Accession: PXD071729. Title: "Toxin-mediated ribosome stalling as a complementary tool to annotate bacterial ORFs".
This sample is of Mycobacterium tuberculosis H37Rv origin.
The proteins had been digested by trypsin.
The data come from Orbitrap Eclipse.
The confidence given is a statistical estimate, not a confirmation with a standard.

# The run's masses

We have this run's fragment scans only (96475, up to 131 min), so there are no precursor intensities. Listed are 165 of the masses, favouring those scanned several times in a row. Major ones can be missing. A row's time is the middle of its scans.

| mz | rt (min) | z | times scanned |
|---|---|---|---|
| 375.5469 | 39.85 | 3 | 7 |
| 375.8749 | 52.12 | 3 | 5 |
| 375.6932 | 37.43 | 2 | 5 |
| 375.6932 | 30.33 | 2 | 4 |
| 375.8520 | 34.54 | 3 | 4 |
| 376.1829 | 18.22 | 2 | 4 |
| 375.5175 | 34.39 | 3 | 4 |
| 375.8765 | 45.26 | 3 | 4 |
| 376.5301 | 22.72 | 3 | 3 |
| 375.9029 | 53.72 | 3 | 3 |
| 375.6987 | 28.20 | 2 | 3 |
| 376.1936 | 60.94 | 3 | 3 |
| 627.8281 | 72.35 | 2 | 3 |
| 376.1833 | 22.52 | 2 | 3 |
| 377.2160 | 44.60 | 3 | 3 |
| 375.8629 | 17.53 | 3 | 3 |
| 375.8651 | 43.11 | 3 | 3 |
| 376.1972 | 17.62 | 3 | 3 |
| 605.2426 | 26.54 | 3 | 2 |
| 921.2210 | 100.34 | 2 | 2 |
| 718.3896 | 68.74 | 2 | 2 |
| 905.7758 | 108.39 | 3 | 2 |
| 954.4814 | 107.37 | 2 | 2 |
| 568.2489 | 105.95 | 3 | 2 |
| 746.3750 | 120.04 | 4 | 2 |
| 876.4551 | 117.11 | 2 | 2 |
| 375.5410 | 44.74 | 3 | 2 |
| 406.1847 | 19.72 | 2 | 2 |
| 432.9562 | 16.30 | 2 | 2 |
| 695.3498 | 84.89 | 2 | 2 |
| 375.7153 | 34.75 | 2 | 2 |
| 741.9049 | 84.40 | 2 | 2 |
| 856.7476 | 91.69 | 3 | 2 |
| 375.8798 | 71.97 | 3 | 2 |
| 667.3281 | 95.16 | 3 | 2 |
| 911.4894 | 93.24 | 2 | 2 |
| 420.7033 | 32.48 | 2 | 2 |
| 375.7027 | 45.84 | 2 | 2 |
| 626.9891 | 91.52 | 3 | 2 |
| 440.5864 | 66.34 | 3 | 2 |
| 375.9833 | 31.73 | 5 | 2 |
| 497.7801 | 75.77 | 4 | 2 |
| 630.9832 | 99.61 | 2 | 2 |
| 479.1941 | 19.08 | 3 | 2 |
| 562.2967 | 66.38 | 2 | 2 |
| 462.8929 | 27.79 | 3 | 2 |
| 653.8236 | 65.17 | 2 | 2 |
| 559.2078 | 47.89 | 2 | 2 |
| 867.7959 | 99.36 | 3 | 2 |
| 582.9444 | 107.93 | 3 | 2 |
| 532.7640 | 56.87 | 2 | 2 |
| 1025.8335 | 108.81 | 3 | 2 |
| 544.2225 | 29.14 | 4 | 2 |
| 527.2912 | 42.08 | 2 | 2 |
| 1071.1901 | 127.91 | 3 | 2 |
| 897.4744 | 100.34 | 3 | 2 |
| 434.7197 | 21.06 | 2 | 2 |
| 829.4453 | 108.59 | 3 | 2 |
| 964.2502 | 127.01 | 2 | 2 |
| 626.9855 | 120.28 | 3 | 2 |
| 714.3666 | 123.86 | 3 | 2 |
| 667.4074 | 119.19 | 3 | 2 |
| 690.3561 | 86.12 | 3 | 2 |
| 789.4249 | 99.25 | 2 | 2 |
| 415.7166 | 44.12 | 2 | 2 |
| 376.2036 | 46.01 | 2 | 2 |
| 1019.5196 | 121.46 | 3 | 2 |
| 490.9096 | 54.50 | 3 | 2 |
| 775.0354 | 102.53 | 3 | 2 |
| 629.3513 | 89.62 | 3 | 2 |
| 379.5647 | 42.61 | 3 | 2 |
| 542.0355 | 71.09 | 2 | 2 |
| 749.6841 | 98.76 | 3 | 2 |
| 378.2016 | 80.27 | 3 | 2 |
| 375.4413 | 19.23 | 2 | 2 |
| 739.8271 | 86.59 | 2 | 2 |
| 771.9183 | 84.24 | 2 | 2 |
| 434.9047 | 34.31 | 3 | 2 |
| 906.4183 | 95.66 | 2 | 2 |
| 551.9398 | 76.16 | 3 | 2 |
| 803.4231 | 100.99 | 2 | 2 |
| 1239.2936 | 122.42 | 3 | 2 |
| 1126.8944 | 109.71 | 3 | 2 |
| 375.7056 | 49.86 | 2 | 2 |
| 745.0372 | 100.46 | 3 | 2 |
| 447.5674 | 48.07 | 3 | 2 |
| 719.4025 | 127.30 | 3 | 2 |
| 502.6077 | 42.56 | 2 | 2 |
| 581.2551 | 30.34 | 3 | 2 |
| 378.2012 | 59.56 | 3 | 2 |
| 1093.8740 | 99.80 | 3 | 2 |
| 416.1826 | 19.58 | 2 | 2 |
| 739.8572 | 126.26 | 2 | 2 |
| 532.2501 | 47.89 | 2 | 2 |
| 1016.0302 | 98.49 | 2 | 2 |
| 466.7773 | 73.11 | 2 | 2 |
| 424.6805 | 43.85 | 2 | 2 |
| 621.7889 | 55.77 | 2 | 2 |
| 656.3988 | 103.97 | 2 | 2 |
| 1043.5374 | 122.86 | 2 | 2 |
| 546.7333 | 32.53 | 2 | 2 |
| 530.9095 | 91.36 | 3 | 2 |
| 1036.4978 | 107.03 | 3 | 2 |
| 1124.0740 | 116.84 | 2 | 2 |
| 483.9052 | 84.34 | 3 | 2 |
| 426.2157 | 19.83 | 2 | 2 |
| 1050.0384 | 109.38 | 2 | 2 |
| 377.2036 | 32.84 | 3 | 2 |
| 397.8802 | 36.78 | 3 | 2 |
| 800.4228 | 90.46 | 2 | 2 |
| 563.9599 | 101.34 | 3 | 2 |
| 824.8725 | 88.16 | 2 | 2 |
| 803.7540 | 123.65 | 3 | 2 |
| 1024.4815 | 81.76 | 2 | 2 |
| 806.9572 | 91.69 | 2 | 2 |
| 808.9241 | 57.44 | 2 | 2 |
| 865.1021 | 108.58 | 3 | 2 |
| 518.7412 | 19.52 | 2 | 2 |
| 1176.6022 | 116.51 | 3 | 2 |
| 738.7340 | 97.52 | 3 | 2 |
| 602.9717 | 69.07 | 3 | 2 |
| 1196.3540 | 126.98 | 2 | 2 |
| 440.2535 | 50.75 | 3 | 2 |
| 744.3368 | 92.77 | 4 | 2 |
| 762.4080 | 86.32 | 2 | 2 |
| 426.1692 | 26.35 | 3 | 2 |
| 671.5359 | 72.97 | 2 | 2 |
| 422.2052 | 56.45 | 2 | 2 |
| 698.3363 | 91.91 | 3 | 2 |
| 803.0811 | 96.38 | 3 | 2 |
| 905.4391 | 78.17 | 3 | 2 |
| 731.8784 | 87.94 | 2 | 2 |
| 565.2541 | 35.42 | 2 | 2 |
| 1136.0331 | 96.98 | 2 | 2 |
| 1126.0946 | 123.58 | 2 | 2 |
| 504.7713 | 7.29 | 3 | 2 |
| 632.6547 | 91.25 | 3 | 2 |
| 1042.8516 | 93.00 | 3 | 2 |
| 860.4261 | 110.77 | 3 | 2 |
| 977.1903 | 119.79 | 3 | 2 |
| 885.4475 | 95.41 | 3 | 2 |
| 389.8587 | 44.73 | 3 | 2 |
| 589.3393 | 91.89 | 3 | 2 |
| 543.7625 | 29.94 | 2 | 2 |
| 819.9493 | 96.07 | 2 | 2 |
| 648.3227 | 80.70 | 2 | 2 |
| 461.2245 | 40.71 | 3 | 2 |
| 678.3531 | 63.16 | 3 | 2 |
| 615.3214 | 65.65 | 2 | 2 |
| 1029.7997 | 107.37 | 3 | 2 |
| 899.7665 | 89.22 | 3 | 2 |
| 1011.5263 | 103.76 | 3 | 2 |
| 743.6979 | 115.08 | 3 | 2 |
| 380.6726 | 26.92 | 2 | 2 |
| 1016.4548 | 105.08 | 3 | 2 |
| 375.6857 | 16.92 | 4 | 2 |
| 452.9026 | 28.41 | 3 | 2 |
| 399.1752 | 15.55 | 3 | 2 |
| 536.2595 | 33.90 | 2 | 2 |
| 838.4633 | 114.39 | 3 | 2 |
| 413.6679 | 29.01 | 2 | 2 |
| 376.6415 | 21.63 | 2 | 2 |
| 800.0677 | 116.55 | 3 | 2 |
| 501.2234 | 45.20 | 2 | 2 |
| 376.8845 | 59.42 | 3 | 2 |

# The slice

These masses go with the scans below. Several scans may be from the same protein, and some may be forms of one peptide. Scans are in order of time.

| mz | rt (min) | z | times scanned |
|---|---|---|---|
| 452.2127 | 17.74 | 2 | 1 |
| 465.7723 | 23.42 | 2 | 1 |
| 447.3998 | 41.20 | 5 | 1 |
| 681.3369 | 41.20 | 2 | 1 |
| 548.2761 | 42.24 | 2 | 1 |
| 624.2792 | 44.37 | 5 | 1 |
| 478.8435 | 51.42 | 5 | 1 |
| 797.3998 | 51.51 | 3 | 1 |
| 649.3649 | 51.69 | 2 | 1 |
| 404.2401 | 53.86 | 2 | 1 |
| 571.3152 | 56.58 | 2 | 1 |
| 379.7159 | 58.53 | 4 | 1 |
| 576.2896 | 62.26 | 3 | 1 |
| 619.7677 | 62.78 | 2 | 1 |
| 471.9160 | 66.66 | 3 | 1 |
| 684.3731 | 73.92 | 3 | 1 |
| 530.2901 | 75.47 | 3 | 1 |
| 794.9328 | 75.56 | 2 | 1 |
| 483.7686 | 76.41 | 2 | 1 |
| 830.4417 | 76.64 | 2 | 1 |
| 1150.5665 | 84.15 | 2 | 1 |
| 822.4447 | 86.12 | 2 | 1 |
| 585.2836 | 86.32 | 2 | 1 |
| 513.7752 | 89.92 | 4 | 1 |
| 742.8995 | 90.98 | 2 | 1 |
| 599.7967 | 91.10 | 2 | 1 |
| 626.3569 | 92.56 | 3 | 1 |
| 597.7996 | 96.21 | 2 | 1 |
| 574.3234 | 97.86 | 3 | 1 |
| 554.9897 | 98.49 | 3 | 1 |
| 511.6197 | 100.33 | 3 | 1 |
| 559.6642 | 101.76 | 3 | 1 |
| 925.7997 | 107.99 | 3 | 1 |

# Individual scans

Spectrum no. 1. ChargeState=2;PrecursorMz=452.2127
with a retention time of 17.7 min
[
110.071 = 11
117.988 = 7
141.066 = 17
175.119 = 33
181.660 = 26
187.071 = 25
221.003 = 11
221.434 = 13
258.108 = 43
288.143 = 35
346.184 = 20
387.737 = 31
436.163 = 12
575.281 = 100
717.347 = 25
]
Putative IDs:
1. ADAAPTSDR (confidence 0.99)
Annotated peaks: y1 +R at 175.12, y5 at 575.28, y5^2 at 288.14, y7 +AA at 717.35, b2 +AD at 187.07, b3 +A at 258.11

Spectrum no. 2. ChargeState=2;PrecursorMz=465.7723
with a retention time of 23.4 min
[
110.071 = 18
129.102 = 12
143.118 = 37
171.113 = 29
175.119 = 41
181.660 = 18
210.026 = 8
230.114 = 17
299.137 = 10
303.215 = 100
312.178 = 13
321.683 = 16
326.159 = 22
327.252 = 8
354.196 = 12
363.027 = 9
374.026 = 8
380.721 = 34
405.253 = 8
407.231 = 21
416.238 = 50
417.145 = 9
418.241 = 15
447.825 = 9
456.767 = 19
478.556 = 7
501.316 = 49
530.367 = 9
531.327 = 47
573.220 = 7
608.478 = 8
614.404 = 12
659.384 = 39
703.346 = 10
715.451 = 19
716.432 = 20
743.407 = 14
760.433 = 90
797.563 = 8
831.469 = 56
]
Putative IDs:
1. VATQLDKR (confidence 0.99)
Annotated peaks: y1 +R at 175.12, y2 +K at 303.22, y3 +D at 418.24, y4 +L at 531.33, y5 +Q at 659.38, y6 +T at 760.43, y6^2 at 380.72, y7 +A at 831.47, y7^2 at 416.24, b2 +VA at 171.11, y5-NH3^2 at 321.68, y6-NH3 at 743.41, y7-H2O^2 at 407.23, a2 at 143.12, prec-H2O^2 at 456.77, internal TQ at 230.11

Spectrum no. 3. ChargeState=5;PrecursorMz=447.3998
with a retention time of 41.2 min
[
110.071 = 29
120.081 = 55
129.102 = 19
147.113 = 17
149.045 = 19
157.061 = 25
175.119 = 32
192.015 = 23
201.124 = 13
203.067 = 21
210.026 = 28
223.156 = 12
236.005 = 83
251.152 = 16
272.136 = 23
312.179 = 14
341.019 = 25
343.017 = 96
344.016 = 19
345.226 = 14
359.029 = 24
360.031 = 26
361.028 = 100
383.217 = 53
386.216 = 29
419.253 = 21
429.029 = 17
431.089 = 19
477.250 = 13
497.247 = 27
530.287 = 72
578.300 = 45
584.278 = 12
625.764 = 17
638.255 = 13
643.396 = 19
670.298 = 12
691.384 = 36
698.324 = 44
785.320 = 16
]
Putative IDs:
1. AAEHDNVFVGEAAHDGEHGDR (confidence 0.90)
Annotated peaks: y1 +R at 175.12, y6 at 670.30, y7 +D at 785.32, y12^2 at 625.76, b6 at 638.26, y2-H2O at 272.14, imm. H at 110.07, imm. F at 120.08
Probable second peptide in the scan: RDPQSNLFAHR/3 at m/z 447.57, with y2 at 312.18, y3 at 383.22, b4 at 497.25, y4 at 530.29, b5 at 584.28, b6 at 698.32

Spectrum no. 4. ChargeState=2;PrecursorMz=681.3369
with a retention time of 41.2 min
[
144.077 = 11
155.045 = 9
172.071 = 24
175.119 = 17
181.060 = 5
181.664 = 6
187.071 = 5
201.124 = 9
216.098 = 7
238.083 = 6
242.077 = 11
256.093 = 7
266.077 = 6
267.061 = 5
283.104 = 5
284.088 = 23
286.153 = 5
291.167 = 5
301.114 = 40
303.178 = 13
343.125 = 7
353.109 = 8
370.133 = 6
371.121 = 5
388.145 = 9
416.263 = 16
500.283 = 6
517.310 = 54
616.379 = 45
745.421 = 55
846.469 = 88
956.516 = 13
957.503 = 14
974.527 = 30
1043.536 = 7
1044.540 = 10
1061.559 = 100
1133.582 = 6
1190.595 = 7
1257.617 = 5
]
Putative IDs:
1. NGESQTEVTLQR (confidence 0.99)
Annotated peaks: y1 +R at 175.12, y2 +Q at 303.18, y3 +L at 416.26, y4 +T at 517.31, y5 +V at 616.38, y6 +E at 745.42, y7 +T at 846.47, y8 +Q at 974.53, y9 +S at 1061.56, y10 +E at 1190.60, b2 +NG at 172.07, b3 +E at 301.11, b4 +S at 388.15, y2-NH3 at 286.15, y4-NH3 at 500.28, y8-H2O at 956.52, y8-NH3 at 957.50, y9-NH3 at 1044.54, b2-NH3 at 155.05, b3-H2O at 283.10, b3-NH3 at 284.09, b4-H2O at 370.13, b4-NH3 at 371.12, a2 at 144.08, internal GE at 187.07, internal VT at 201.12, internal SQ at 216.10

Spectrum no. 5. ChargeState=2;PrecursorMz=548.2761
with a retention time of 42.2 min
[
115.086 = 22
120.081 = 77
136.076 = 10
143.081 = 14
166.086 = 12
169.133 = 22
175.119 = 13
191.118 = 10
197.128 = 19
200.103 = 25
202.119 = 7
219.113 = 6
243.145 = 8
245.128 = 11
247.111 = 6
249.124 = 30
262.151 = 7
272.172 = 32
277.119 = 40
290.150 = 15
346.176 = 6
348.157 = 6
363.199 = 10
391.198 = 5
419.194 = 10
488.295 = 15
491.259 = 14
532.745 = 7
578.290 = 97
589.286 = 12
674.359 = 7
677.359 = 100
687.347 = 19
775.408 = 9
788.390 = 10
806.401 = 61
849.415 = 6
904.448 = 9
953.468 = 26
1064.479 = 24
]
Putative IDs:
1. AAFEVSQTSR (confidence 0.99)
Annotated peaks: y1 +R at 175.12, y2 +S at 262.15, y3 +T at 363.20, y4 +Q at 491.26, y5 +S at 578.29, y6 +V at 677.36, y7 +E at 806.40, y8 +F at 953.47, b2 +AA at 143.08, b3 +F at 290.15, b4 +E at 419.19, y2-NH3 at 245.13, y3-NH3 at 346.18, y7-H2O at 788.39, a2 at 115.09, a4 at 391.20, internal AF-CO at 191.12, internal AF at 219.11, internal FE-CO at 249.12, internal FE at 277.12, internal AFE at 348.16, imm. F at 120.08
Probable second peptide in the scan: AAGAPVIC[Carbamidomethyl]ETADQGRK/3 at m/z 548.61, with b3 at 200.10, y4 at 488.30, y6 at 674.36, y7 at 775.41, y8 at 904.45, y9 at 1064.48

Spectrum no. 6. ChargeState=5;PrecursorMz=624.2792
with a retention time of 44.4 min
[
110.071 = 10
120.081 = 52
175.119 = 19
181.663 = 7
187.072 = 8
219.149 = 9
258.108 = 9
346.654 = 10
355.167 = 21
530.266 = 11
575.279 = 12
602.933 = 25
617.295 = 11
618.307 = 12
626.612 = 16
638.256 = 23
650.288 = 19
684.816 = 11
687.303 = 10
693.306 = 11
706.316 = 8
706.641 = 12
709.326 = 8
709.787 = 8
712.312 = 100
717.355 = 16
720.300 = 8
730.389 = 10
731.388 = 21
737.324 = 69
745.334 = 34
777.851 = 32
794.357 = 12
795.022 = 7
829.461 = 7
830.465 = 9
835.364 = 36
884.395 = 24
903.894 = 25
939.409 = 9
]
Against scan 1, this peptide measures about 2213.95 Da heavier. Recurring here: that scan's y1, y5 and y7.
Putative IDs:
1. AAEHDNVFVGEAAHDGEHGDRADAAPTSDR (confidence 0.99)
Annotated peaks: y1 +R at 175.12, y5 at 575.28, y7 +AA at 717.36, y10^2 +RAD at 530.27, y13^2 +HGD at 684.82, y15^2 +GE at 777.85, y16^2 +D at 835.36, y17^2 +H at 903.89, y17^3 at 602.93, y18^2 +A at 939.41, y18^3 at 626.61, y19^3 +A at 650.29, y20^3 +E at 693.31, y21^3 +G at 712.31, y22^3 +V at 745.33, y23^3 +F at 794.36, b6 at 638.26, b7 +V at 737.32, b8 +F at 884.40, b7-NH3 at 720.30, a7 at 709.33, internal GE at 187.07, internal GEA at 258.11, imm. H at 110.07, imm. F at 120.08

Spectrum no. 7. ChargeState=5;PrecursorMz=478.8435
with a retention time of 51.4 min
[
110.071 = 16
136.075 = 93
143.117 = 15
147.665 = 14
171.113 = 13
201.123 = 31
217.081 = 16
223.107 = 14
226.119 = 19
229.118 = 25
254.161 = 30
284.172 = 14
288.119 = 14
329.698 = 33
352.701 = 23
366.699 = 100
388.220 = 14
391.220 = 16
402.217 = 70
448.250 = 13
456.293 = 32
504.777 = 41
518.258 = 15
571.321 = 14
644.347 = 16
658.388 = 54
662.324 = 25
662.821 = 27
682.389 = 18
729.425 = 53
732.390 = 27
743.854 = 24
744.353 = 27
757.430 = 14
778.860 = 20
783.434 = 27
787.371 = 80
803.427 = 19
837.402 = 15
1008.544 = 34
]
Putative IDs:
1. RPHIGGNAYSEAEPQTGIEVHK (confidence 0.90)
Annotated peaks: y2 +HK at 284.17, y6 at 682.39, y7 +T at 783.43, y9 +PQ at 1008.54, y9^2 at 504.78, b2 +RP at 254.16, b3 +H at 391.22, b7 at 732.39, b7^2 at 366.70, b8 +A at 803.43, b8^2 at 402.22, b10-H2O^2 at 518.26, internal IG-CO at 143.12, internal IG at 171.11, internal EV-CO at 201.12, internal SE at 217.08, internal PQ at 226.12, internal EV at 229.12, internal SEA at 288.12, imm. H at 110.07, imm. Y at 136.08

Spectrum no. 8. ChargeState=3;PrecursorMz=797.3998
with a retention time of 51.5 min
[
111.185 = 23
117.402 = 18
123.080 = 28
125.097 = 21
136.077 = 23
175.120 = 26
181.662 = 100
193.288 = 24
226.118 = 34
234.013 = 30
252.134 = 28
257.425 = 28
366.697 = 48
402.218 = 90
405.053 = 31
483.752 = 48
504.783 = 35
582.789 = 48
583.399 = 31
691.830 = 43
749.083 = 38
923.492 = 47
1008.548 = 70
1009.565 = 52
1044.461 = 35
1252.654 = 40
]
The same neutral mass as scan 7, in a different charge state and at about the same time. Recurring here: that scan's b7^2, b8^2, y9 and y9^2.
Putative IDs:
1. RPHIGGNAYSEAEPQTGIEVHK (confidence 0.60)
2. other (confidence 0.40)
Annotated peaks: y9 at 1008.55, y9^2 at 504.78, b7^2 at 366.70, b8^2 +A at 402.22, b9^2 +Y at 483.75, b13^2 at 691.83, b11-H2O^2 at 582.79, imm. Y at 136.08

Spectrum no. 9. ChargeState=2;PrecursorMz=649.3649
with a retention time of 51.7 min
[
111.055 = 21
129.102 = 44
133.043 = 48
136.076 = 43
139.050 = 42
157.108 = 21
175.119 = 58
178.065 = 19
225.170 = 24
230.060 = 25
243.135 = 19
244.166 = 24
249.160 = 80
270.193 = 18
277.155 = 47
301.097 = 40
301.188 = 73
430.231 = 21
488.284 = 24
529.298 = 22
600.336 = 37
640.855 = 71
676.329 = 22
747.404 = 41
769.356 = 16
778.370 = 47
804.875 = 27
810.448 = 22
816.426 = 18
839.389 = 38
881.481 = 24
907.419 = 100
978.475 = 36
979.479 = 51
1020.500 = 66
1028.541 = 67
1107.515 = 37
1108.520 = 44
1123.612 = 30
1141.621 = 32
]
Putative IDs:
1. RIPAATAEALER (confidence 0.90)
Annotated peaks: y1 +R at 175.12, y4 +ALE at 488.28, y10 at 1028.54, y11 +I at 1141.62, b2 +RI at 270.19, b8 at 810.45, b9 +A at 881.48, b11 +LE at 1123.61, y1-H2O at 157.11, prec-NH3^2 at 640.86

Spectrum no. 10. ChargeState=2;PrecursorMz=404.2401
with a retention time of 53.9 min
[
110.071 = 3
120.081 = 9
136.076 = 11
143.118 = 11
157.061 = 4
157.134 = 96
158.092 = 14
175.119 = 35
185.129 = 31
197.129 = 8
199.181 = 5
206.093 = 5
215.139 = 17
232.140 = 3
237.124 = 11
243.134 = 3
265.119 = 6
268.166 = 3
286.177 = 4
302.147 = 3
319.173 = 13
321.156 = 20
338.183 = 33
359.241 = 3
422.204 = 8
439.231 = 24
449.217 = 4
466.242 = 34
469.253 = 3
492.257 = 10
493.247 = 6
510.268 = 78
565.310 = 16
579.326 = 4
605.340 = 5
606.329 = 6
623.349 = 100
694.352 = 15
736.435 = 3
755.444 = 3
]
Putative IDs:
1. ALLATYR (confidence 0.99)
Annotated peaks: y1 +R at 175.12, y2 +Y at 338.18, y3 +T at 439.23, y4 +A at 510.27, y5 +L at 623.35, y6 +L at 736.44, b2 +AL at 185.13, y1-NH3 at 158.09, y2-NH3 at 321.16, y3-NH3 at 422.20, y4-H2O at 492.26, y5-H2O at 605.34, y5-NH3 at 606.33, a2 at 157.13, internal TY-CO at 237.12, internal TY at 265.12, internal LAT-H2O at 268.17, internal LAT at 286.18, imm. Y at 136.08

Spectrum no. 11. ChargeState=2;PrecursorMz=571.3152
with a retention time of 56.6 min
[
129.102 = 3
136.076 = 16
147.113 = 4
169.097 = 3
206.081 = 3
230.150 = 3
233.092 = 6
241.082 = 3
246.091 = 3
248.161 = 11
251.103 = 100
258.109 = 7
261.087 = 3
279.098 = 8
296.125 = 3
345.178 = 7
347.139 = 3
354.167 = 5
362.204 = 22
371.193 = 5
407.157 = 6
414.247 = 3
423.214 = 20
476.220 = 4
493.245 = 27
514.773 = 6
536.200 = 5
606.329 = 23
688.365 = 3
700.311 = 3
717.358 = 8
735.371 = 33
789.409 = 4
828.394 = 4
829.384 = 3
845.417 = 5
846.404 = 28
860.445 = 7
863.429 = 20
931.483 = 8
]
Putative IDs:
1. IPAATAEALER (confidence 0.90)
Annotated peaks: y6 at 688.37, y7 +T at 789.41, y8 +A at 860.45, y9 +A at 931.48, y10^2 +P at 514.77
Probable second peptide in the scan: DYQELMNTK/2 at m/z 571.26, with y1 at 147.11, y2 at 248.16, b2 at 279.10, y3 at 362.20, b3 at 407.16, y4 at 493.25, b4 at 536.20, y5 at 606.33, y6 at 735.37, y7 at 863.43

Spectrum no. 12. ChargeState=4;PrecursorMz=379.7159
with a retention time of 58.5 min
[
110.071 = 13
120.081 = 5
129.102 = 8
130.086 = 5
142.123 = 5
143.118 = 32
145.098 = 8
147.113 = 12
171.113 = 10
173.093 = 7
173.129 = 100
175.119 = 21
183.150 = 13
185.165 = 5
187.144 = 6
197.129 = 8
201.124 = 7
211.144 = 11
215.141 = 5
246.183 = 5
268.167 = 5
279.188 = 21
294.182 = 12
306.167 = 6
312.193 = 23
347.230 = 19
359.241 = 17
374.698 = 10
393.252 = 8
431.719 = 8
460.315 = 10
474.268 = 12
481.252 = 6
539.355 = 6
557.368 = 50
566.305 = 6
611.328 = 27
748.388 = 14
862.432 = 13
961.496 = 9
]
Putative IDs:
1. AVLTAVVNHHDALR (confidence 0.99)
Annotated peaks: y1 +R at 175.12, y3 +AL at 359.24, y4 +D at 474.27, y5 +H at 611.33, y5^2 at 306.17, y6 +H at 748.39, y6^2 at 374.70, y7 +N at 862.43, y7^2 at 431.72, y8 +V at 961.50, y8^2 at 481.25, y10^2 +AV at 566.31, b2 +AV at 171.11, a2 at 143.12, imm. H at 110.07

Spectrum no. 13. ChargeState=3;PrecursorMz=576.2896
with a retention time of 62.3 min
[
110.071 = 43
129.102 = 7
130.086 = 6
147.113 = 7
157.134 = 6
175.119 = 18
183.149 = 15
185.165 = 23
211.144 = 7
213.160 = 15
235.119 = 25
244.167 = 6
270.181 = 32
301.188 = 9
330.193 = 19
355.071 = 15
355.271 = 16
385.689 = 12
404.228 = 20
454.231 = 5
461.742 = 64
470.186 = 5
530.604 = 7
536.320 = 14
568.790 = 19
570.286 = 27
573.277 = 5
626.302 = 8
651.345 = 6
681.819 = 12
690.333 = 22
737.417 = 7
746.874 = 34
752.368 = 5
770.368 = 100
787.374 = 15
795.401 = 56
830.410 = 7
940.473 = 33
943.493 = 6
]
Putative IDs:
1. HPLQDVDDRDTFLR (confidence 0.99)
Annotated peaks: y1 +R at 175.12, y4 +TFL at 536.32, y5 +D at 651.35, y6^2 +R at 404.23, y7^2 +D at 461.74, y9^2 +VD at 568.79, y10^2 +D at 626.30, y11^2 +Q at 690.33, y12^2 +L at 746.87, y13^2 +P at 795.40, y13^3 at 530.60, b2 +HP at 235.12, y11-NH3^2 at 681.82, b3-H2O at 330.19, b5-H2O at 573.28, b7-H2O at 787.37, prec-H2O^3 at 570.29, internal PL-CO at 183.15, internal PL at 211.14, internal PLQD at 454.23, imm. H at 110.07
Probable second peptide in the scan: VLGIPQEDGPK/2 at m/z 576.82, with y1 at 147.11, b2 at 213.16, y2 at 244.17, b3 at 270.18, y3 at 301.19, b7 at 737.42, y7 at 770.37, y9 at 940.47

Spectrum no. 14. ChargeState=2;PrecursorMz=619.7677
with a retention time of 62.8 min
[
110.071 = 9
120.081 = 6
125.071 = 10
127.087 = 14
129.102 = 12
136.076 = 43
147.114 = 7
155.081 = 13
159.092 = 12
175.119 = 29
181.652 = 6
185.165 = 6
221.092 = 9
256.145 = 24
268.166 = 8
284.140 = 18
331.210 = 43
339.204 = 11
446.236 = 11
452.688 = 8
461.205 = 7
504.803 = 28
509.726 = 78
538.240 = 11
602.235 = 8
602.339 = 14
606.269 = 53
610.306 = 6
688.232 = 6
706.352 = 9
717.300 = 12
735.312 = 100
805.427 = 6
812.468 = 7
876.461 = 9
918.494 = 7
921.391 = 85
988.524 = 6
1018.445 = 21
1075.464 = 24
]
Putative IDs:
1. YGPWEC[Carbamidomethyl]DGVR (confidence 0.99)
Annotated peaks: y1 +R at 175.12, y3 +GV at 331.21, y4 +D at 446.24, y5 +C[Carbamidomethyl] at 606.27, y6 +E at 735.31, y7 +W at 921.39, y7^2 at 461.21, y8 +P at 1018.45, y8^2 at 509.73, y9 +G at 1075.46, y9^2 at 538.24, b2 +YG at 221.09, y6-H2O at 717.30, y7-NH3^2 at 452.69, internal GP-CO at 127.09, internal GP at 155.08, internal PW-CO at 256.15, internal PW at 284.14, imm. Y at 136.08, imm. W at 159.09

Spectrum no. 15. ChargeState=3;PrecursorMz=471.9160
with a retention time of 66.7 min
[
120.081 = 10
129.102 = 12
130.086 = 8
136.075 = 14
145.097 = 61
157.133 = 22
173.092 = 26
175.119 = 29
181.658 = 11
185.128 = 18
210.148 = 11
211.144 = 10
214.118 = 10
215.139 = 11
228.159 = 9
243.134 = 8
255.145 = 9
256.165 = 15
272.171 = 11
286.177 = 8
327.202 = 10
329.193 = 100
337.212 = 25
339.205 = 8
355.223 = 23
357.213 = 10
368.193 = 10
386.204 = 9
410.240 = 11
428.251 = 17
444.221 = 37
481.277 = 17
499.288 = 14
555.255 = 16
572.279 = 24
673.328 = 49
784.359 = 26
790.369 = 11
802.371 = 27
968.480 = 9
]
Putative IDs:
1. TALAAALETQDGPR (confidence 0.99)
Annotated peaks: y1 +R at 175.12, y2 +P at 272.17, y3 +G at 329.19, y4 +D at 444.22, y5 +Q at 572.28, y6 +T at 673.33, y7 +E at 802.37, b2 +TA at 173.09, b3 +L at 286.18, b4 +A at 357.21, b5 +A at 428.25, b6 +A at 499.29, y2-NH3 at 255.15, y5-NH3 at 555.26, y7-H2O at 784.36, y9-H2O at 968.48, b4-H2O at 339.21, b5-H2O at 410.24, b6-H2O at 481.28, a2 at 145.10, internal AL-CO at 157.13, internal AL at 185.13, internal AAA at 214.12, internal LE-CO at 215.14, internal LE at 243.13, internal ALA at 256.17, internal ALAA at 327.20

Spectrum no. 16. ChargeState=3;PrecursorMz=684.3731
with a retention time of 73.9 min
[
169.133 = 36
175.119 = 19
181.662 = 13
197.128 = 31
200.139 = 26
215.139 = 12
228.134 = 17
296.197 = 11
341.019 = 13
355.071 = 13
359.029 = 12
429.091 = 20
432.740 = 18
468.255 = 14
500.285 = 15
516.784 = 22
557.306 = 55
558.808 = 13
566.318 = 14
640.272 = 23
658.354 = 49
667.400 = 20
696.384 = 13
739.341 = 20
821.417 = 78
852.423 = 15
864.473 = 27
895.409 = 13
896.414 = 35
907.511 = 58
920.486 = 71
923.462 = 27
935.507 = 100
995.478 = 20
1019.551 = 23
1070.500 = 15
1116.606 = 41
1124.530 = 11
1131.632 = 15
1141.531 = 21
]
Putative IDs:
1. GQLRPGSPAAPVVYTGPLDR (confidence 0.99)
Annotated peaks: y1 +R at 175.12, y4 +PLD at 500.29, y5 +G at 557.31, y6 +T at 658.35, y7 +Y at 821.42, y8 +V at 920.49, y9 +V at 1019.55, y10 +P at 1116.61, y10^2 at 558.81, b7 at 696.38, b9 +PA at 864.47, b9^2 at 432.74, b10 +A at 935.51, b10^2 at 468.26, b11^2 +P at 516.78, b12 +V at 1131.63, b12^2 at 566.32, a10 at 907.51, internal PV-CO at 169.13, internal PV at 197.13, internal PVV at 296.20
Probable second peptide in the scan: NLAM[Oxidation]ALVGDHPGAS/2 at m/z 684.83, with b2 at 228.13, y7 at 640.27, y8 at 739.34, y9 at 852.42, y10 at 923.46, y11 at 1070.50, y12 at 1141.53

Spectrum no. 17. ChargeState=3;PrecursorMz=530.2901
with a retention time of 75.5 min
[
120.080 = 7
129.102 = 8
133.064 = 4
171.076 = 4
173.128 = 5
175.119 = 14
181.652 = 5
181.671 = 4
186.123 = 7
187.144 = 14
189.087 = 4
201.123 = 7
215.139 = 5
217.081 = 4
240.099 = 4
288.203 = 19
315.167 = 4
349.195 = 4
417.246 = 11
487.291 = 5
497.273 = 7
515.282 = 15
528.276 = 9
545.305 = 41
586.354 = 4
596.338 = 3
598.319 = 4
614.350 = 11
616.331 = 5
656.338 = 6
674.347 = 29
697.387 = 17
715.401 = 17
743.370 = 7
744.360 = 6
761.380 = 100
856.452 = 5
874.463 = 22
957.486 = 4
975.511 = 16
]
Putative IDs:
1. GKESIVTLSEQELR (confidence 0.99)
Annotated peaks: y1 +R at 175.12, y2 +L at 288.20, y3 +E at 417.25, y4 +Q at 545.31, y5 +E at 674.35, y6 +S at 761.38, y7 +L at 874.46, y8 +T at 975.51, b2 +GK at 186.12, b3 +E at 315.17, b5 +SI at 515.28, b6 +V at 614.35, b7 +T at 715.40, y4-NH3 at 528.28, y5-H2O at 656.34, y6-H2O at 743.37, y6-NH3 at 744.36, y7-H2O at 856.45, b5-H2O at 497.27, b6-H2O at 596.34, b7-H2O at 697.39, b7-H2O^2 at 349.20, a5 at 487.29, a6 at 586.35, internal SI-CO at 173.13, internal TL-CO at 187.14, internal ES-CO at 189.09, internal SI at 201.12, internal TL at 215.14, internal ES at 217.08

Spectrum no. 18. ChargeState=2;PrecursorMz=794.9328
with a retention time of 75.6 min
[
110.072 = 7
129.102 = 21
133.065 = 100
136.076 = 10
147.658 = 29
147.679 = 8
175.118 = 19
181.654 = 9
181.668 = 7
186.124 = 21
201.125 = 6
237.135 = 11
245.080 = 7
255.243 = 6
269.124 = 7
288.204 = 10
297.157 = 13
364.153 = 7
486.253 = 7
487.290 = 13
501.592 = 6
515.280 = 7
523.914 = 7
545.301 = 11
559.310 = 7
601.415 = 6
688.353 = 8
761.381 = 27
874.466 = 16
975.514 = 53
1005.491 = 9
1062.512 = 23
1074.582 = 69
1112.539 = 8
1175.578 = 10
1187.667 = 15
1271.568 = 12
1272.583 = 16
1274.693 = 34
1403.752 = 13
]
Same neutral mass as scan 17, at another charge and at about the same time. Recurring here: that scan's b2, b5, y1, y2, y4, y6, y7 and y8.
Putative IDs:
1. GKESIVTLSEQELR (confidence 0.99)
Annotated peaks: y1 +R at 175.12, y2 +L at 288.20, y4 +QE at 545.30, y6 +SE at 761.38, y7 +L at 874.47, y8 +T at 975.51, y9 +V at 1074.58, y10 +I at 1187.67, y11 +S at 1274.69, y12 +E at 1403.75, b2 +GK at 186.12, b5 +ESI at 515.28, b3-H2O at 297.16, a5 at 487.29, internal SI at 201.13

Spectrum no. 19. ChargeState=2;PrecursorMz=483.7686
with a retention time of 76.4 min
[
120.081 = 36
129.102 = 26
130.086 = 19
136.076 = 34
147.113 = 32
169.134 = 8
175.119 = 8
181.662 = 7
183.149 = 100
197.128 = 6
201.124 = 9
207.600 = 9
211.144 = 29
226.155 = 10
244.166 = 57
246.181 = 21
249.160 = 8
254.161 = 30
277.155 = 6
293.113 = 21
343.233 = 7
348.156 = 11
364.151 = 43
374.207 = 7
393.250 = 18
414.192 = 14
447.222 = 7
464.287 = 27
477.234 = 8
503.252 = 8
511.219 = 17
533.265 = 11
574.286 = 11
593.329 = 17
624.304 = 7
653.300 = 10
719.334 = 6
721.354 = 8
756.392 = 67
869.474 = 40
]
Putative IDs:
1. PLYEAFVK (confidence 0.99)
Annotated peaks: y1 +K at 147.11, y2 +V at 246.18, y3 +F at 393.25, y4 +A at 464.29, y5 +E at 593.33, y6 +Y at 756.39, y7 +L at 869.47, b2 +PL at 211.14, b3 +Y at 374.21, b4 +E at 503.25, b5 +A at 574.29, b6 +F at 721.35, y1-H2O at 129.10, y1-NH3 at 130.09, a2 at 183.15, internal LY-CO at 249.16, internal LY at 277.16, internal YE at 293.11, internal EAF at 348.16, internal YEA at 364.15, internal EAFV at 447.22, internal LYEA at 477.23, internal YEAF at 511.22, imm. F at 120.08, imm. Y at 136.08

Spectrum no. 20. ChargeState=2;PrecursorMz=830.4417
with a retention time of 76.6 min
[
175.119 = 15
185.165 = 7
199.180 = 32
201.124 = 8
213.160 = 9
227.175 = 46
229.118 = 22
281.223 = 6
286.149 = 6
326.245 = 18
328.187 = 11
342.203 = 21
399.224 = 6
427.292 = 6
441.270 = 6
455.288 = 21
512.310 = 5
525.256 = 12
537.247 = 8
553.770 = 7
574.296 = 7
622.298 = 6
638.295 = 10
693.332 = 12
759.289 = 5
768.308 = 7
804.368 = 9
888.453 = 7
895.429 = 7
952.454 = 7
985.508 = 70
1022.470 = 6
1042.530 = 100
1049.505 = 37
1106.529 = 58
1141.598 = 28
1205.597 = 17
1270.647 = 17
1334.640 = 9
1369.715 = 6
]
Putative IDs:
1. ILVEVGPGGSLTGSAM[Oxidation]R (confidence 0.99)
Annotated peaks: y1 +R at 175.12, y5 at 537.25, y6 +T at 638.30, y9 +GSL at 895.43, y10 +G at 952.45, y11 +P at 1049.51, y11^2 at 525.26, y12 +G at 1106.53, y12^2 at 553.77, y13 +V at 1205.60, y14 +E at 1334.64, b2 +IL at 227.18, b3 +V at 326.25, b4 +E at 455.29, y6-CH4SO at 574.30, y10-CH4SO at 888.45, y11-CH4SO at 985.51, y12-CH4SO at 1042.53, y13-CH4SO at 1141.60, y14-CH4SO at 1270.65, y15-CH4SO at 1369.72, a2 at 199.18, a4 at 427.29, internal LV-CO at 185.17, internal SL at 201.12, internal LV at 213.16, internal VE at 229.12, internal VEV at 328.19, internal LVE at 342.20, internal LVEV at 441.27

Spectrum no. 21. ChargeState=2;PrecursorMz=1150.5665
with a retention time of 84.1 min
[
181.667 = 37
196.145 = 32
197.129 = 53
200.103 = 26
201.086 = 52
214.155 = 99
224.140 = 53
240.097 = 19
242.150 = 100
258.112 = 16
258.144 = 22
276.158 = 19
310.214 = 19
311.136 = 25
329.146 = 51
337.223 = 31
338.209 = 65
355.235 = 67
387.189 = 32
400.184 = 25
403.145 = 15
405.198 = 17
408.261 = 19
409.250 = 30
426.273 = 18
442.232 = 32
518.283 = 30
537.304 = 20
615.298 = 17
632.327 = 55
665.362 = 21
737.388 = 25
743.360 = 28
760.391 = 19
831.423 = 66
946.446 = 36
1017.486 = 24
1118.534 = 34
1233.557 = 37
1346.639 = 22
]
Putative IDs:
1. QLIAEQAAEIDTADAQNLEEK (confidence 0.99)
Annotated peaks: y2 +EK at 276.16, y3 +E at 405.20, y4 +L at 518.28, y5 +N at 632.33, y6 +Q at 760.39, y7 +A at 831.42, y8 +D at 946.45, y9 +A at 1017.49, y10 +T at 1118.53, y11 +D at 1233.56, y12 +I at 1346.64, b2 +QL at 242.15, b3 +I at 355.24, b4 +A at 426.27, y2-H2O at 258.14, y3-H2O at 387.19, y5-NH3 at 615.30, y6-NH3 at 743.36, b2-H2O at 224.14, b3-H2O at 337.22, b3-NH3 at 338.21, b4-H2O at 408.26, b4-NH3 at 409.25, b5-H2O at 537.30, b6-H2O at 665.36, b7-NH3 at 737.39, a2 at 214.16, internal QA at 200.10, internal AE at 201.09, internal AEQ-H2O at 311.14, internal AEQ at 329.15, internal AEQA at 400.18, internal DTAD at 403.15, internal IAEQ at 442.23

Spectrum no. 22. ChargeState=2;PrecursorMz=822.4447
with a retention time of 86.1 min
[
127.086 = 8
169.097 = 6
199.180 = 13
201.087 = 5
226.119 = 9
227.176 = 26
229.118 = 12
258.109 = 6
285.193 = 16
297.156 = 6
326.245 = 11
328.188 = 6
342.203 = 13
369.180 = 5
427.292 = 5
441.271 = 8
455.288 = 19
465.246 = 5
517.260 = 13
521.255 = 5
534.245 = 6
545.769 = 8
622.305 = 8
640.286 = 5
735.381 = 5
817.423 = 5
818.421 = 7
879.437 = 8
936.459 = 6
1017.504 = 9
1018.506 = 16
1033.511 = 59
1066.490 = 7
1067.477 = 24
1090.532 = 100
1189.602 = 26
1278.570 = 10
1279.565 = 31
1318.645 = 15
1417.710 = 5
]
Against scan 20, this peptide measures about 15.99 Da lighter. Shared peaks include that scan's b2, b3 and b4. Shifted by that mass: scan 20's y5 to 521.26, y6 to 622.31, y9 to 879.44, y10 to 936.46, y11 to 1033.51.
Putative IDs:
1. ILVEVGPGGSLTGSAMR (confidence 0.99)
Annotated peaks: y5 at 521.26, y6 +T at 622.31, y7 +L at 735.38, y9 +GS at 879.44, y10 +G at 936.46, y11 +P at 1033.51, y11^2 at 517.26, y12 +G at 1090.53, y12^2 at 545.77, y13 +V at 1189.60, y14 +E at 1318.65, y15 +V at 1417.71, b2 +IL at 227.18, b3 +V at 326.25, b4 +E at 455.29, a2 at 199.18, a4 at 427.29, internal VE at 229.12, internal VEV at 328.19, internal LVE at 342.20, internal LVEV at 441.27

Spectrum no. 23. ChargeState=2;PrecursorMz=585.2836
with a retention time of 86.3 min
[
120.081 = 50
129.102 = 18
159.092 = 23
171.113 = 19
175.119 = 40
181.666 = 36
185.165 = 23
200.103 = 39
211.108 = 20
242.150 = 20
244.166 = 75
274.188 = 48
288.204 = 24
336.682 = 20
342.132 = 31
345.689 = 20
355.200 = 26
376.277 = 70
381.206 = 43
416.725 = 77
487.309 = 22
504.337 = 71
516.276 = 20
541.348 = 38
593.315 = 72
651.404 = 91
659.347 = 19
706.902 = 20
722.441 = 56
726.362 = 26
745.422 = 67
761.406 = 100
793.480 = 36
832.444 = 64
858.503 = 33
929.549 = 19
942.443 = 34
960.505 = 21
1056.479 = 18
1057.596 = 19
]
Putative IDs:
1. LNTDW[Trp->Kynurenin]FDVR (confidence 0.70)
2. other (confidence 0.30)
Annotated peaks: y1 +R at 175.12, y2 +V at 274.19, y5 +W[Trp->Kynurenin]FD at 726.36, y7 +TD at 942.44, y8 +N at 1056.48, b2-NH3 at 211.11, imm. F at 120.08, imm. W at 159.09

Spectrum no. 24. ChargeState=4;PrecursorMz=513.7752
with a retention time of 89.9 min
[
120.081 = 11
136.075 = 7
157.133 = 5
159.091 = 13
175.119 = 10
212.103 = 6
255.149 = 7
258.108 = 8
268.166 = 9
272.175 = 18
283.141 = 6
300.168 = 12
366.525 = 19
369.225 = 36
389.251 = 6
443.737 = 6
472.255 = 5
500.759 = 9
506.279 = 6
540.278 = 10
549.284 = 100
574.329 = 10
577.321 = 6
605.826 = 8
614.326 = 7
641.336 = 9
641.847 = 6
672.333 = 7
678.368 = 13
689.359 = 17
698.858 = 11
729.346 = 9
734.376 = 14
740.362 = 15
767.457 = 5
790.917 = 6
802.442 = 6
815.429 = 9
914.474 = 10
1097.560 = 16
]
Putative IDs:
1. ATLWLADALPNAHTAHPPR (confidence 0.99)
Annotated peaks: y1 +R at 175.12, y2 +P at 272.18, y3 +P at 369.23, y4 +H at 506.28, y5 +A at 577.32, y6 +T at 678.37, y7 +H at 815.43, y8^2 +A at 443.74, y9^2 +N at 500.76, y10 +P at 1097.56, y10^2 at 549.28, y10^3 at 366.53, y11^2 +L at 605.83, y13^2 +DA at 698.86, y14^2 +A at 734.38, y15^2 +L at 790.92, b4 at 472.26, y2-NH3 at 255.15, y10-H2O^2 at 540.28, b3-H2O at 268.17, internal PN at 212.10, internal ADA at 258.11, internal PNA at 283.14, internal LW at 300.17, imm. W at 159.09
Probable second peptide in the scan: KYDFSVIDNALTR/3 at m/z 514.60, with y3 at 389.25, y5 at 574.33, y6 at 689.36, b6 at 740.36, y7 at 802.44

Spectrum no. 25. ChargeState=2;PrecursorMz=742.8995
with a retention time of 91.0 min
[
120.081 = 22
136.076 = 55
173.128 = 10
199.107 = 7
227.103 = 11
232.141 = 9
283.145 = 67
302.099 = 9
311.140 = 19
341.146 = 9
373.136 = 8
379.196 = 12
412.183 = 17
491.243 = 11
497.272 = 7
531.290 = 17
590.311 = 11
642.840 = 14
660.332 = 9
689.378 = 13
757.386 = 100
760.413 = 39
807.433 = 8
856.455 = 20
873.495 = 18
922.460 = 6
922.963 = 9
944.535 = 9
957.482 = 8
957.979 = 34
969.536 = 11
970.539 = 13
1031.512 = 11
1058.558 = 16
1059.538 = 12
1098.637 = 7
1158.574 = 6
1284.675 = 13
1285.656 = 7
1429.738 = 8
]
Putative IDs:
1. SIPENAIAVVGMAGR (confidence 0.99)
Annotated peaks: y2 +GR at 232.14, y5 +GMA at 491.24, y6 +V at 590.31, y7 +V at 689.38, y8 +A at 760.41, y9 +I at 873.50, y10 +A at 944.54, y13 +PEN at 1284.68, y13^2 at 642.84, a2 at 173.13, internal PEN at 341.15, internal PENA at 412.18
Probable second peptide in the scan: YFADDALSEDKLVPEGIEGR/3 at m/z 742.03, with b2 at 311.14, y5 at 531.29, y6 at 660.33, y7 at 757.39, y8 at 856.46, y9 at 969.54

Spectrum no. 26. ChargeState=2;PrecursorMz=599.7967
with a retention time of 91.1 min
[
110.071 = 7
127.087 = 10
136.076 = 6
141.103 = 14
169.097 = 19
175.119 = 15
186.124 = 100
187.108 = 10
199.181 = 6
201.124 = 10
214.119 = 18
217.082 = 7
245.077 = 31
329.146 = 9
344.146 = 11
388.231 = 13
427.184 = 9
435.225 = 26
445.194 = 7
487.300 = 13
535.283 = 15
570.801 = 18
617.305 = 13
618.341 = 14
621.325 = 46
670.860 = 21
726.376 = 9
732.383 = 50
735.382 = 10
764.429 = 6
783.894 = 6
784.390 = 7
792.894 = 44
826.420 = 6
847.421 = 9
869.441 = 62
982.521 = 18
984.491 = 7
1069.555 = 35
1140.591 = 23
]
Putative IDs:
1. DVSAFW[Trp->Kynurenin]SNLR (confidence 0.35)
2. other (confidence 0.65)
Annotated peaks: y1 +R at 175.12, y6 at 826.42, y8 +SA at 984.49, a2 at 187.11

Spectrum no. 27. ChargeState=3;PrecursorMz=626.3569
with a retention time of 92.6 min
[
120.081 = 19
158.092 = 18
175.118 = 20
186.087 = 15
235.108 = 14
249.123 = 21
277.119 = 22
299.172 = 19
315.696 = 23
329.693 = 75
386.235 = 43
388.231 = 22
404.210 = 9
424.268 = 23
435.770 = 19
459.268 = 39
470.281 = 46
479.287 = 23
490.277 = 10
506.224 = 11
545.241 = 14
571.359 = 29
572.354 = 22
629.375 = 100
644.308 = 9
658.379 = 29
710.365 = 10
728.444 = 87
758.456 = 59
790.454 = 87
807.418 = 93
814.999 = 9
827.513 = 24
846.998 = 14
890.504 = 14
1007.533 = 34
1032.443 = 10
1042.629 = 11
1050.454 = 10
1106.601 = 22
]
Putative IDs:
1. RPAVPHLVSLPGYPFAR (confidence 0.99)
Annotated peaks: y1 +R at 175.12, y4 +PFA at 490.28, y6 +GY at 710.37, y7 +P at 807.42, y7^2 at 404.21, y9 +SL at 1007.53, y10 +V at 1106.60, b4 at 424.27, b6 +PH at 658.38, b6^2 at 329.69, b7^2 +L at 386.24, b8^2 +V at 435.77, b9^2 +S at 479.29, y1-NH3 at 158.09, b9-H2O^2 at 470.28, imm. F at 120.08
Probable second peptide in the scan: FEAGTPMTSQVVGLAAAAR/3 at m/z 626.33, with b2 at 277.12, y4 at 388.23, y5 at 459.27, b5 at 506.22, y6 at 572.35, y7 at 629.38, y8 at 728.44, y9 at 827.51, b10 at 1050.45

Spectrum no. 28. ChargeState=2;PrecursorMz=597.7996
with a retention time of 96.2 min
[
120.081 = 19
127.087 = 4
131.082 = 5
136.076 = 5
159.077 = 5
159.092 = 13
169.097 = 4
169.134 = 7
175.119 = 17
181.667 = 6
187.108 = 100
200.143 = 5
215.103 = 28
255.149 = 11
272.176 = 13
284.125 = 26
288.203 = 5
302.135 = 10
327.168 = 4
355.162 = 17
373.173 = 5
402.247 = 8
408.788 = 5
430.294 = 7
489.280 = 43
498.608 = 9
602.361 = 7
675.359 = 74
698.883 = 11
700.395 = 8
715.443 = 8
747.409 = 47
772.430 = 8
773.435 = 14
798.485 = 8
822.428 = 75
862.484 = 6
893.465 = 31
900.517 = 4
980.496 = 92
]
Putative IDs:
1. DVSAFWSNLR (confidence 0.99)
Annotated peaks: y1 +R at 175.12, y2 +L at 288.20, y3 +N at 402.25, y4 +S at 489.28, y5 +W at 675.36, y6 +F at 822.43, y7 +A at 893.47, y8 +S at 980.50, b2 +DV at 215.10, b3 +S at 302.14, b4 +A at 373.17, b3-H2O at 284.13, b4-H2O at 355.16, a2 at 187.11, internal SA-CO at 131.08, internal SA at 159.08, imm. F at 120.08, imm. W at 159.09

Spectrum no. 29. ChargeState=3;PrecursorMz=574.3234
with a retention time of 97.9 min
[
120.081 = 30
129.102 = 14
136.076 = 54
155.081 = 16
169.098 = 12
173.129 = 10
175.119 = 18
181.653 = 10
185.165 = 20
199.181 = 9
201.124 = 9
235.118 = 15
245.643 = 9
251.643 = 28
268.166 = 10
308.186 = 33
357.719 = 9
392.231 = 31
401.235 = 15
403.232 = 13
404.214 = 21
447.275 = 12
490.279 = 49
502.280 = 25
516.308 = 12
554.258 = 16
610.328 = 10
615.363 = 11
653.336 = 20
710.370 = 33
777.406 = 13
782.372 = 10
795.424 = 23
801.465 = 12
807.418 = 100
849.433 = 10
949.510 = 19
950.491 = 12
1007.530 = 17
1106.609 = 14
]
Compared with scan 27, the neutral mass is about 156.10 Da lighter. The peaks in common include scan 27's y1, y4, y6, y7, y7^2, y9 and y10. Moved by the same mass, divided by the ion's charge: scan 27's b4 to 268.17 (b3 here), b6 to 502.28 (b5 here), b6^2 to 251.64 (b5^2 here), b7^2 to 308.19 (b6^2 here), b8^2 to 357.72 (b7^2 here).
Putative IDs:
1. PAVPHLVSLPGYPFAR (confidence 0.99)
Annotated peaks: y1 +R at 175.12, y4 +PFA at 490.28, y4^2 at 245.64, y5 +Y at 653.34, y6 +G at 710.37, y7 +P at 807.42, y7^2 at 404.21, y9 +SL at 1007.53, y10 +V at 1106.61, b2 +PA at 169.10, b3 +V at 268.17, b5 +PH at 502.28, b5^2 at 251.64, b6 +L at 615.36, b6^2 at 308.19, b7^2 +V at 357.72, b8 +S at 801.47, b8^2 at 401.24, b8-H2O^2 at 392.23, internal PG at 155.08, internal SL-CO at 173.13, internal SL at 201.12, internal PH at 235.12, internal VPHL at 447.28, imm. F at 120.08, imm. Y at 136.08

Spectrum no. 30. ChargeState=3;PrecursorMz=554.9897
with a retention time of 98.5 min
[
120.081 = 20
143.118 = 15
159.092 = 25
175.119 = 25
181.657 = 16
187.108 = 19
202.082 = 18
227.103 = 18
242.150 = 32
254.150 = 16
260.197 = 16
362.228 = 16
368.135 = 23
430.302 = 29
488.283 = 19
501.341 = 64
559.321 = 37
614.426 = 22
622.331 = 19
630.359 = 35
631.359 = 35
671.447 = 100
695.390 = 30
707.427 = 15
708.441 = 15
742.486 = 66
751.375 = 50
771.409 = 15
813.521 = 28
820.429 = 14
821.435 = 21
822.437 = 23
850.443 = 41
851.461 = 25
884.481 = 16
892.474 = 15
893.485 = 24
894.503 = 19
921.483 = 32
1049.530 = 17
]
Putative IDs:
1. SNIGHLEVAAGIAGLIK (confidence 0.99)
Annotated peaks: y2 +IK at 260.20, y4 +GL at 430.30, y5 +A at 501.34, y6 +I at 614.43, y7 +G at 671.45, y8 +A at 742.49, y9 +A at 813.52, b2 +SN at 202.08, b6 at 622.33, b7 +E at 751.38, b8 +V at 850.44, b9 +A at 921.48, b11 +AG at 1049.53, a9 at 893.49, internal VAA at 242.15

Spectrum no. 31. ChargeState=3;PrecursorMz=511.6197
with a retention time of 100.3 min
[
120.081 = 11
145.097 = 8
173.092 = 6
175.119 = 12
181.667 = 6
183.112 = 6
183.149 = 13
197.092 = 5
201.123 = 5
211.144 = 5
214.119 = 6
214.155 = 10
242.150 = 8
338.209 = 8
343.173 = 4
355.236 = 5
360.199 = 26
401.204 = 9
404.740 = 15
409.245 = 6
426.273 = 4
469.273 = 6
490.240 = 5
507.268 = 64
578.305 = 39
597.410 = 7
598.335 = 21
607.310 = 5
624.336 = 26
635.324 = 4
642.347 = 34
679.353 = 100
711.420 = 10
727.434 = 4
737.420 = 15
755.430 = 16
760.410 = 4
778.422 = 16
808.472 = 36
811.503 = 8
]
Putative IDs:
1. QILATDIVTAFGQR (confidence 0.99)
Annotated peaks: y1 +R at 175.12, y3 +GQ at 360.20, y4 +F at 507.27, y5 +A at 578.31, y6 +T at 679.35, y7 +V at 778.42, b2 +QI at 242.15, b3 +L at 355.24, b4 +A at 426.27, b6 +TD at 642.35, b7 +I at 755.43, y3-NH3 at 343.17, y4-NH3 at 490.24, y7-H2O at 760.41, b3-NH3 at 338.21, b4-NH3 at 409.25, b6-H2O at 624.34, b7-H2O at 737.42, a2 at 214.16, a7 at 727.43, internal AT-CO at 145.10, internal AT at 173.09, internal VT-H2O at 183.11, internal VT at 201.12, internal LATD at 401.20, imm. F at 120.08

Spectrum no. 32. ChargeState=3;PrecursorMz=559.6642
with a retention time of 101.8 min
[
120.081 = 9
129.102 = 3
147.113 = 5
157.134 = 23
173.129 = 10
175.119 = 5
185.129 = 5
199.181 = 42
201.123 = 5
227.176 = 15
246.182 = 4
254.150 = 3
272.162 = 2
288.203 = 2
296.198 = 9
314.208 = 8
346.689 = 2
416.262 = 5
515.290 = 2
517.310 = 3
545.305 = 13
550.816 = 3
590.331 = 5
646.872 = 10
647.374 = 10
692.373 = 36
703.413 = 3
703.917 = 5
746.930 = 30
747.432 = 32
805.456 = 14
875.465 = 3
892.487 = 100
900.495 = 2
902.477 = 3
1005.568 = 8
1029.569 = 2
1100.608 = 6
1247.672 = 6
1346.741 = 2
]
Putative IDs:
1. AISLIGRPLYEAFVK (confidence 0.90)
Annotated peaks: y1 +K at 147.11, y2 +V at 246.18, y10^2 at 590.33, y11^2 +I at 646.87, y12^2 +L at 703.41, y13^2 +S at 746.93, b2 +AI at 185.13, b3 +S at 272.16, y1-H2O at 129.10, b3-H2O at 254.15, a2 at 157.13, imm. F at 120.08, y11^2 isotope at 647.37, y12^2 isotope at 703.92, y13^2 isotope at 747.43
Probable second peptide in the scan: LLSLFEQLR/2 at m/z 559.83, with y1 at 175.12, b2 at 227.18, y2 at 288.20, b3 at 314.21, y3 at 416.26, y4 at 545.31, y5 at 692.37, y6 at 805.46, y7 at 892.49, y8 at 1005.57

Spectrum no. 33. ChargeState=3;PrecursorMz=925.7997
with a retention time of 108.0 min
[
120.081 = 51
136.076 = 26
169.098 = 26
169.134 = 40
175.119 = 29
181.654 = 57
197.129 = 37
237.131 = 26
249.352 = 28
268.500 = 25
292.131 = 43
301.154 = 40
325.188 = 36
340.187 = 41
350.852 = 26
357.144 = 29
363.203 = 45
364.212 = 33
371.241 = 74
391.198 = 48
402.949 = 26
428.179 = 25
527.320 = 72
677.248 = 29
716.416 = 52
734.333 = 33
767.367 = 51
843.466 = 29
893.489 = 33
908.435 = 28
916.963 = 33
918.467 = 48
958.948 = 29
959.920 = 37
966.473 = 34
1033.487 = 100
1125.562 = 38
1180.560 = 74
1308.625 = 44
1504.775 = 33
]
Putative IDs:
1. YAGVIPELPSGDAPVQFDSDMTLPVR picked at isotope +1 (confidence 0.90)
Annotated peaks: y1 +R at 175.12, y3 +PV at 371.24, y6 +MTL at 716.42, y8 +SD at 918.47, y9 +D at 1033.49, y10 +F at 1180.56, y11 +Q at 1308.63, y13 +PV at 1504.78, y18^2 at 966.47, b3 +YAG at 292.13, b4 +V at 391.20, b8 at 843.47, a4 at 363.20, internal AP at 169.10, internal PV-CO at 169.13, internal PV at 197.13, internal PVQ at 325.19, internal IPE at 340.19, internal PSGD at 357.14, internal PSGDA at 428.18, imm. F at 120.08, imm. Y at 136.08

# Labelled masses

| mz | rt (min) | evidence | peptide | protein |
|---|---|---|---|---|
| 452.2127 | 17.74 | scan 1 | ADAAPTSDR | ppsE |
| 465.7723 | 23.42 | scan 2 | VATQLDKR | glf |
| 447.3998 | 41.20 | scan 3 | AAEHDNVFVGEAAHDGEHGDR | ppsE |
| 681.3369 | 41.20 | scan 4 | NGESQTEVTLQR | ppsE |
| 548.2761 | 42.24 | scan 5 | AAFEVSQTSR | ppsE |
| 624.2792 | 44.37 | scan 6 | AAEHDNVFVGEAAHDGEHGDRADAAPTSDR | ppsE |
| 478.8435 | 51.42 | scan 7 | RPHIGGNAYSEAEPQTGIEVHK | glf |
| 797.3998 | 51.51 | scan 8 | RPHIGGNAYSEAEPQTGIEVHK (uncertain) | glf, if the peptide is right |
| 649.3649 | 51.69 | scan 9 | RIPAATAEALER | ppsE |
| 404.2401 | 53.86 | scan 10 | ALLATYR | glf |
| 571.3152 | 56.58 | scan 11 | IPAATAEALER | ppsE |
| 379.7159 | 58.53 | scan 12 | AVLTAVVNHHDALR | ppsE |
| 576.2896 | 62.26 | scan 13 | HPLQDVDDRDTFLR | ppsE |
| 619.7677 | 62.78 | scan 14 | YGPWEC[Carbamidomethyl]DGVR | ppsE |
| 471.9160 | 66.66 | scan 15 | TALAAALETQDGPR | ppsE |
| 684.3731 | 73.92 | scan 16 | GQLRPGSPAAPVVYTGPLDR | glf |
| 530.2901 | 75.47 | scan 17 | GKESIVTLSEQELR | ppsE |
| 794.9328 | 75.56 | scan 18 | GKESIVTLSEQELR | ppsE |
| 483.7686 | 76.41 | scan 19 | PLYEAFVK | glf |
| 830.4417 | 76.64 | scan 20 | ILVEVGPGGSLTGSAM[Oxidation]R | ppsE |
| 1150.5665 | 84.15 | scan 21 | QLIAEQAAEIDTADAQNLEEK | glf |
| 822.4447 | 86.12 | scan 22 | ILVEVGPGGSLTGSAMR | ppsE |
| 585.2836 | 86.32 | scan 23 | LNTDW[Trp->Kynurenin]FDVR (uncertain) | glf, if the peptide is right |
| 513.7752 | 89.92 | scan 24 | ATLWLADALPNAHTAHPPR | ppsE |
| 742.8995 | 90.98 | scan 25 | SIPENAIAVVGMAGR | ppsE |
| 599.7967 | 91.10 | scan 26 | DVSAFW[Trp->Kynurenin]SNLR (only a guess) | ppsE, if the peptide is right |
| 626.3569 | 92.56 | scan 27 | RPAVPHLVSLPGYPFAR | ppsE |
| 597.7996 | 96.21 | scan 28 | DVSAFWSNLR | ppsE |
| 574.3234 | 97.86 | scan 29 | PAVPHLVSLPGYPFAR | ppsE |
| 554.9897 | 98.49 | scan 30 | SNIGHLEVAAGIAGLIK | ppsE |
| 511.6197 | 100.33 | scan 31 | QILATDIVTAFGQR | ppsE |
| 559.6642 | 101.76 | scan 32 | AISLIGRPLYEAFVK | glf |
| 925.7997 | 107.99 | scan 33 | YAGVIPELPSGDAPVQFDSDMTLPVR picked at isotope +1 | ppsE |

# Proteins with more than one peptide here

- Scans 1, 3, 4, 5, 6, 9, 11, 12, 13, 14, 15, 17, 18, 20, 22, 24, 25, 27, 28, 29, 30, 31 and 33: 21 peptides of Phenolphthiocerol/phthiocerol polyketide synthase subunit E (ppsE, P9WQE1). These scans cover residues 2-16, 22-31, 33-46, 337-346, 357-373, 409-418, 473-486, 520-549, 811-827, 843-856, 874-890, 930-941, 1058-1071, 1162-1175, 1220-1238, 1377-1402 and 1433-1444 of its 1488 residues. Scan 26 may belong here too.
- Scans 2, 7, 10, 16, 19, 21 and 32: 7 peptides of UDP-galactopyranose mutase (glf, P9WIQ1). These scans cover residues 26-33, 40-61, 124-159, 230-249 and 337-343 of its 399 residues. Scans 8 and 23 may belong here too.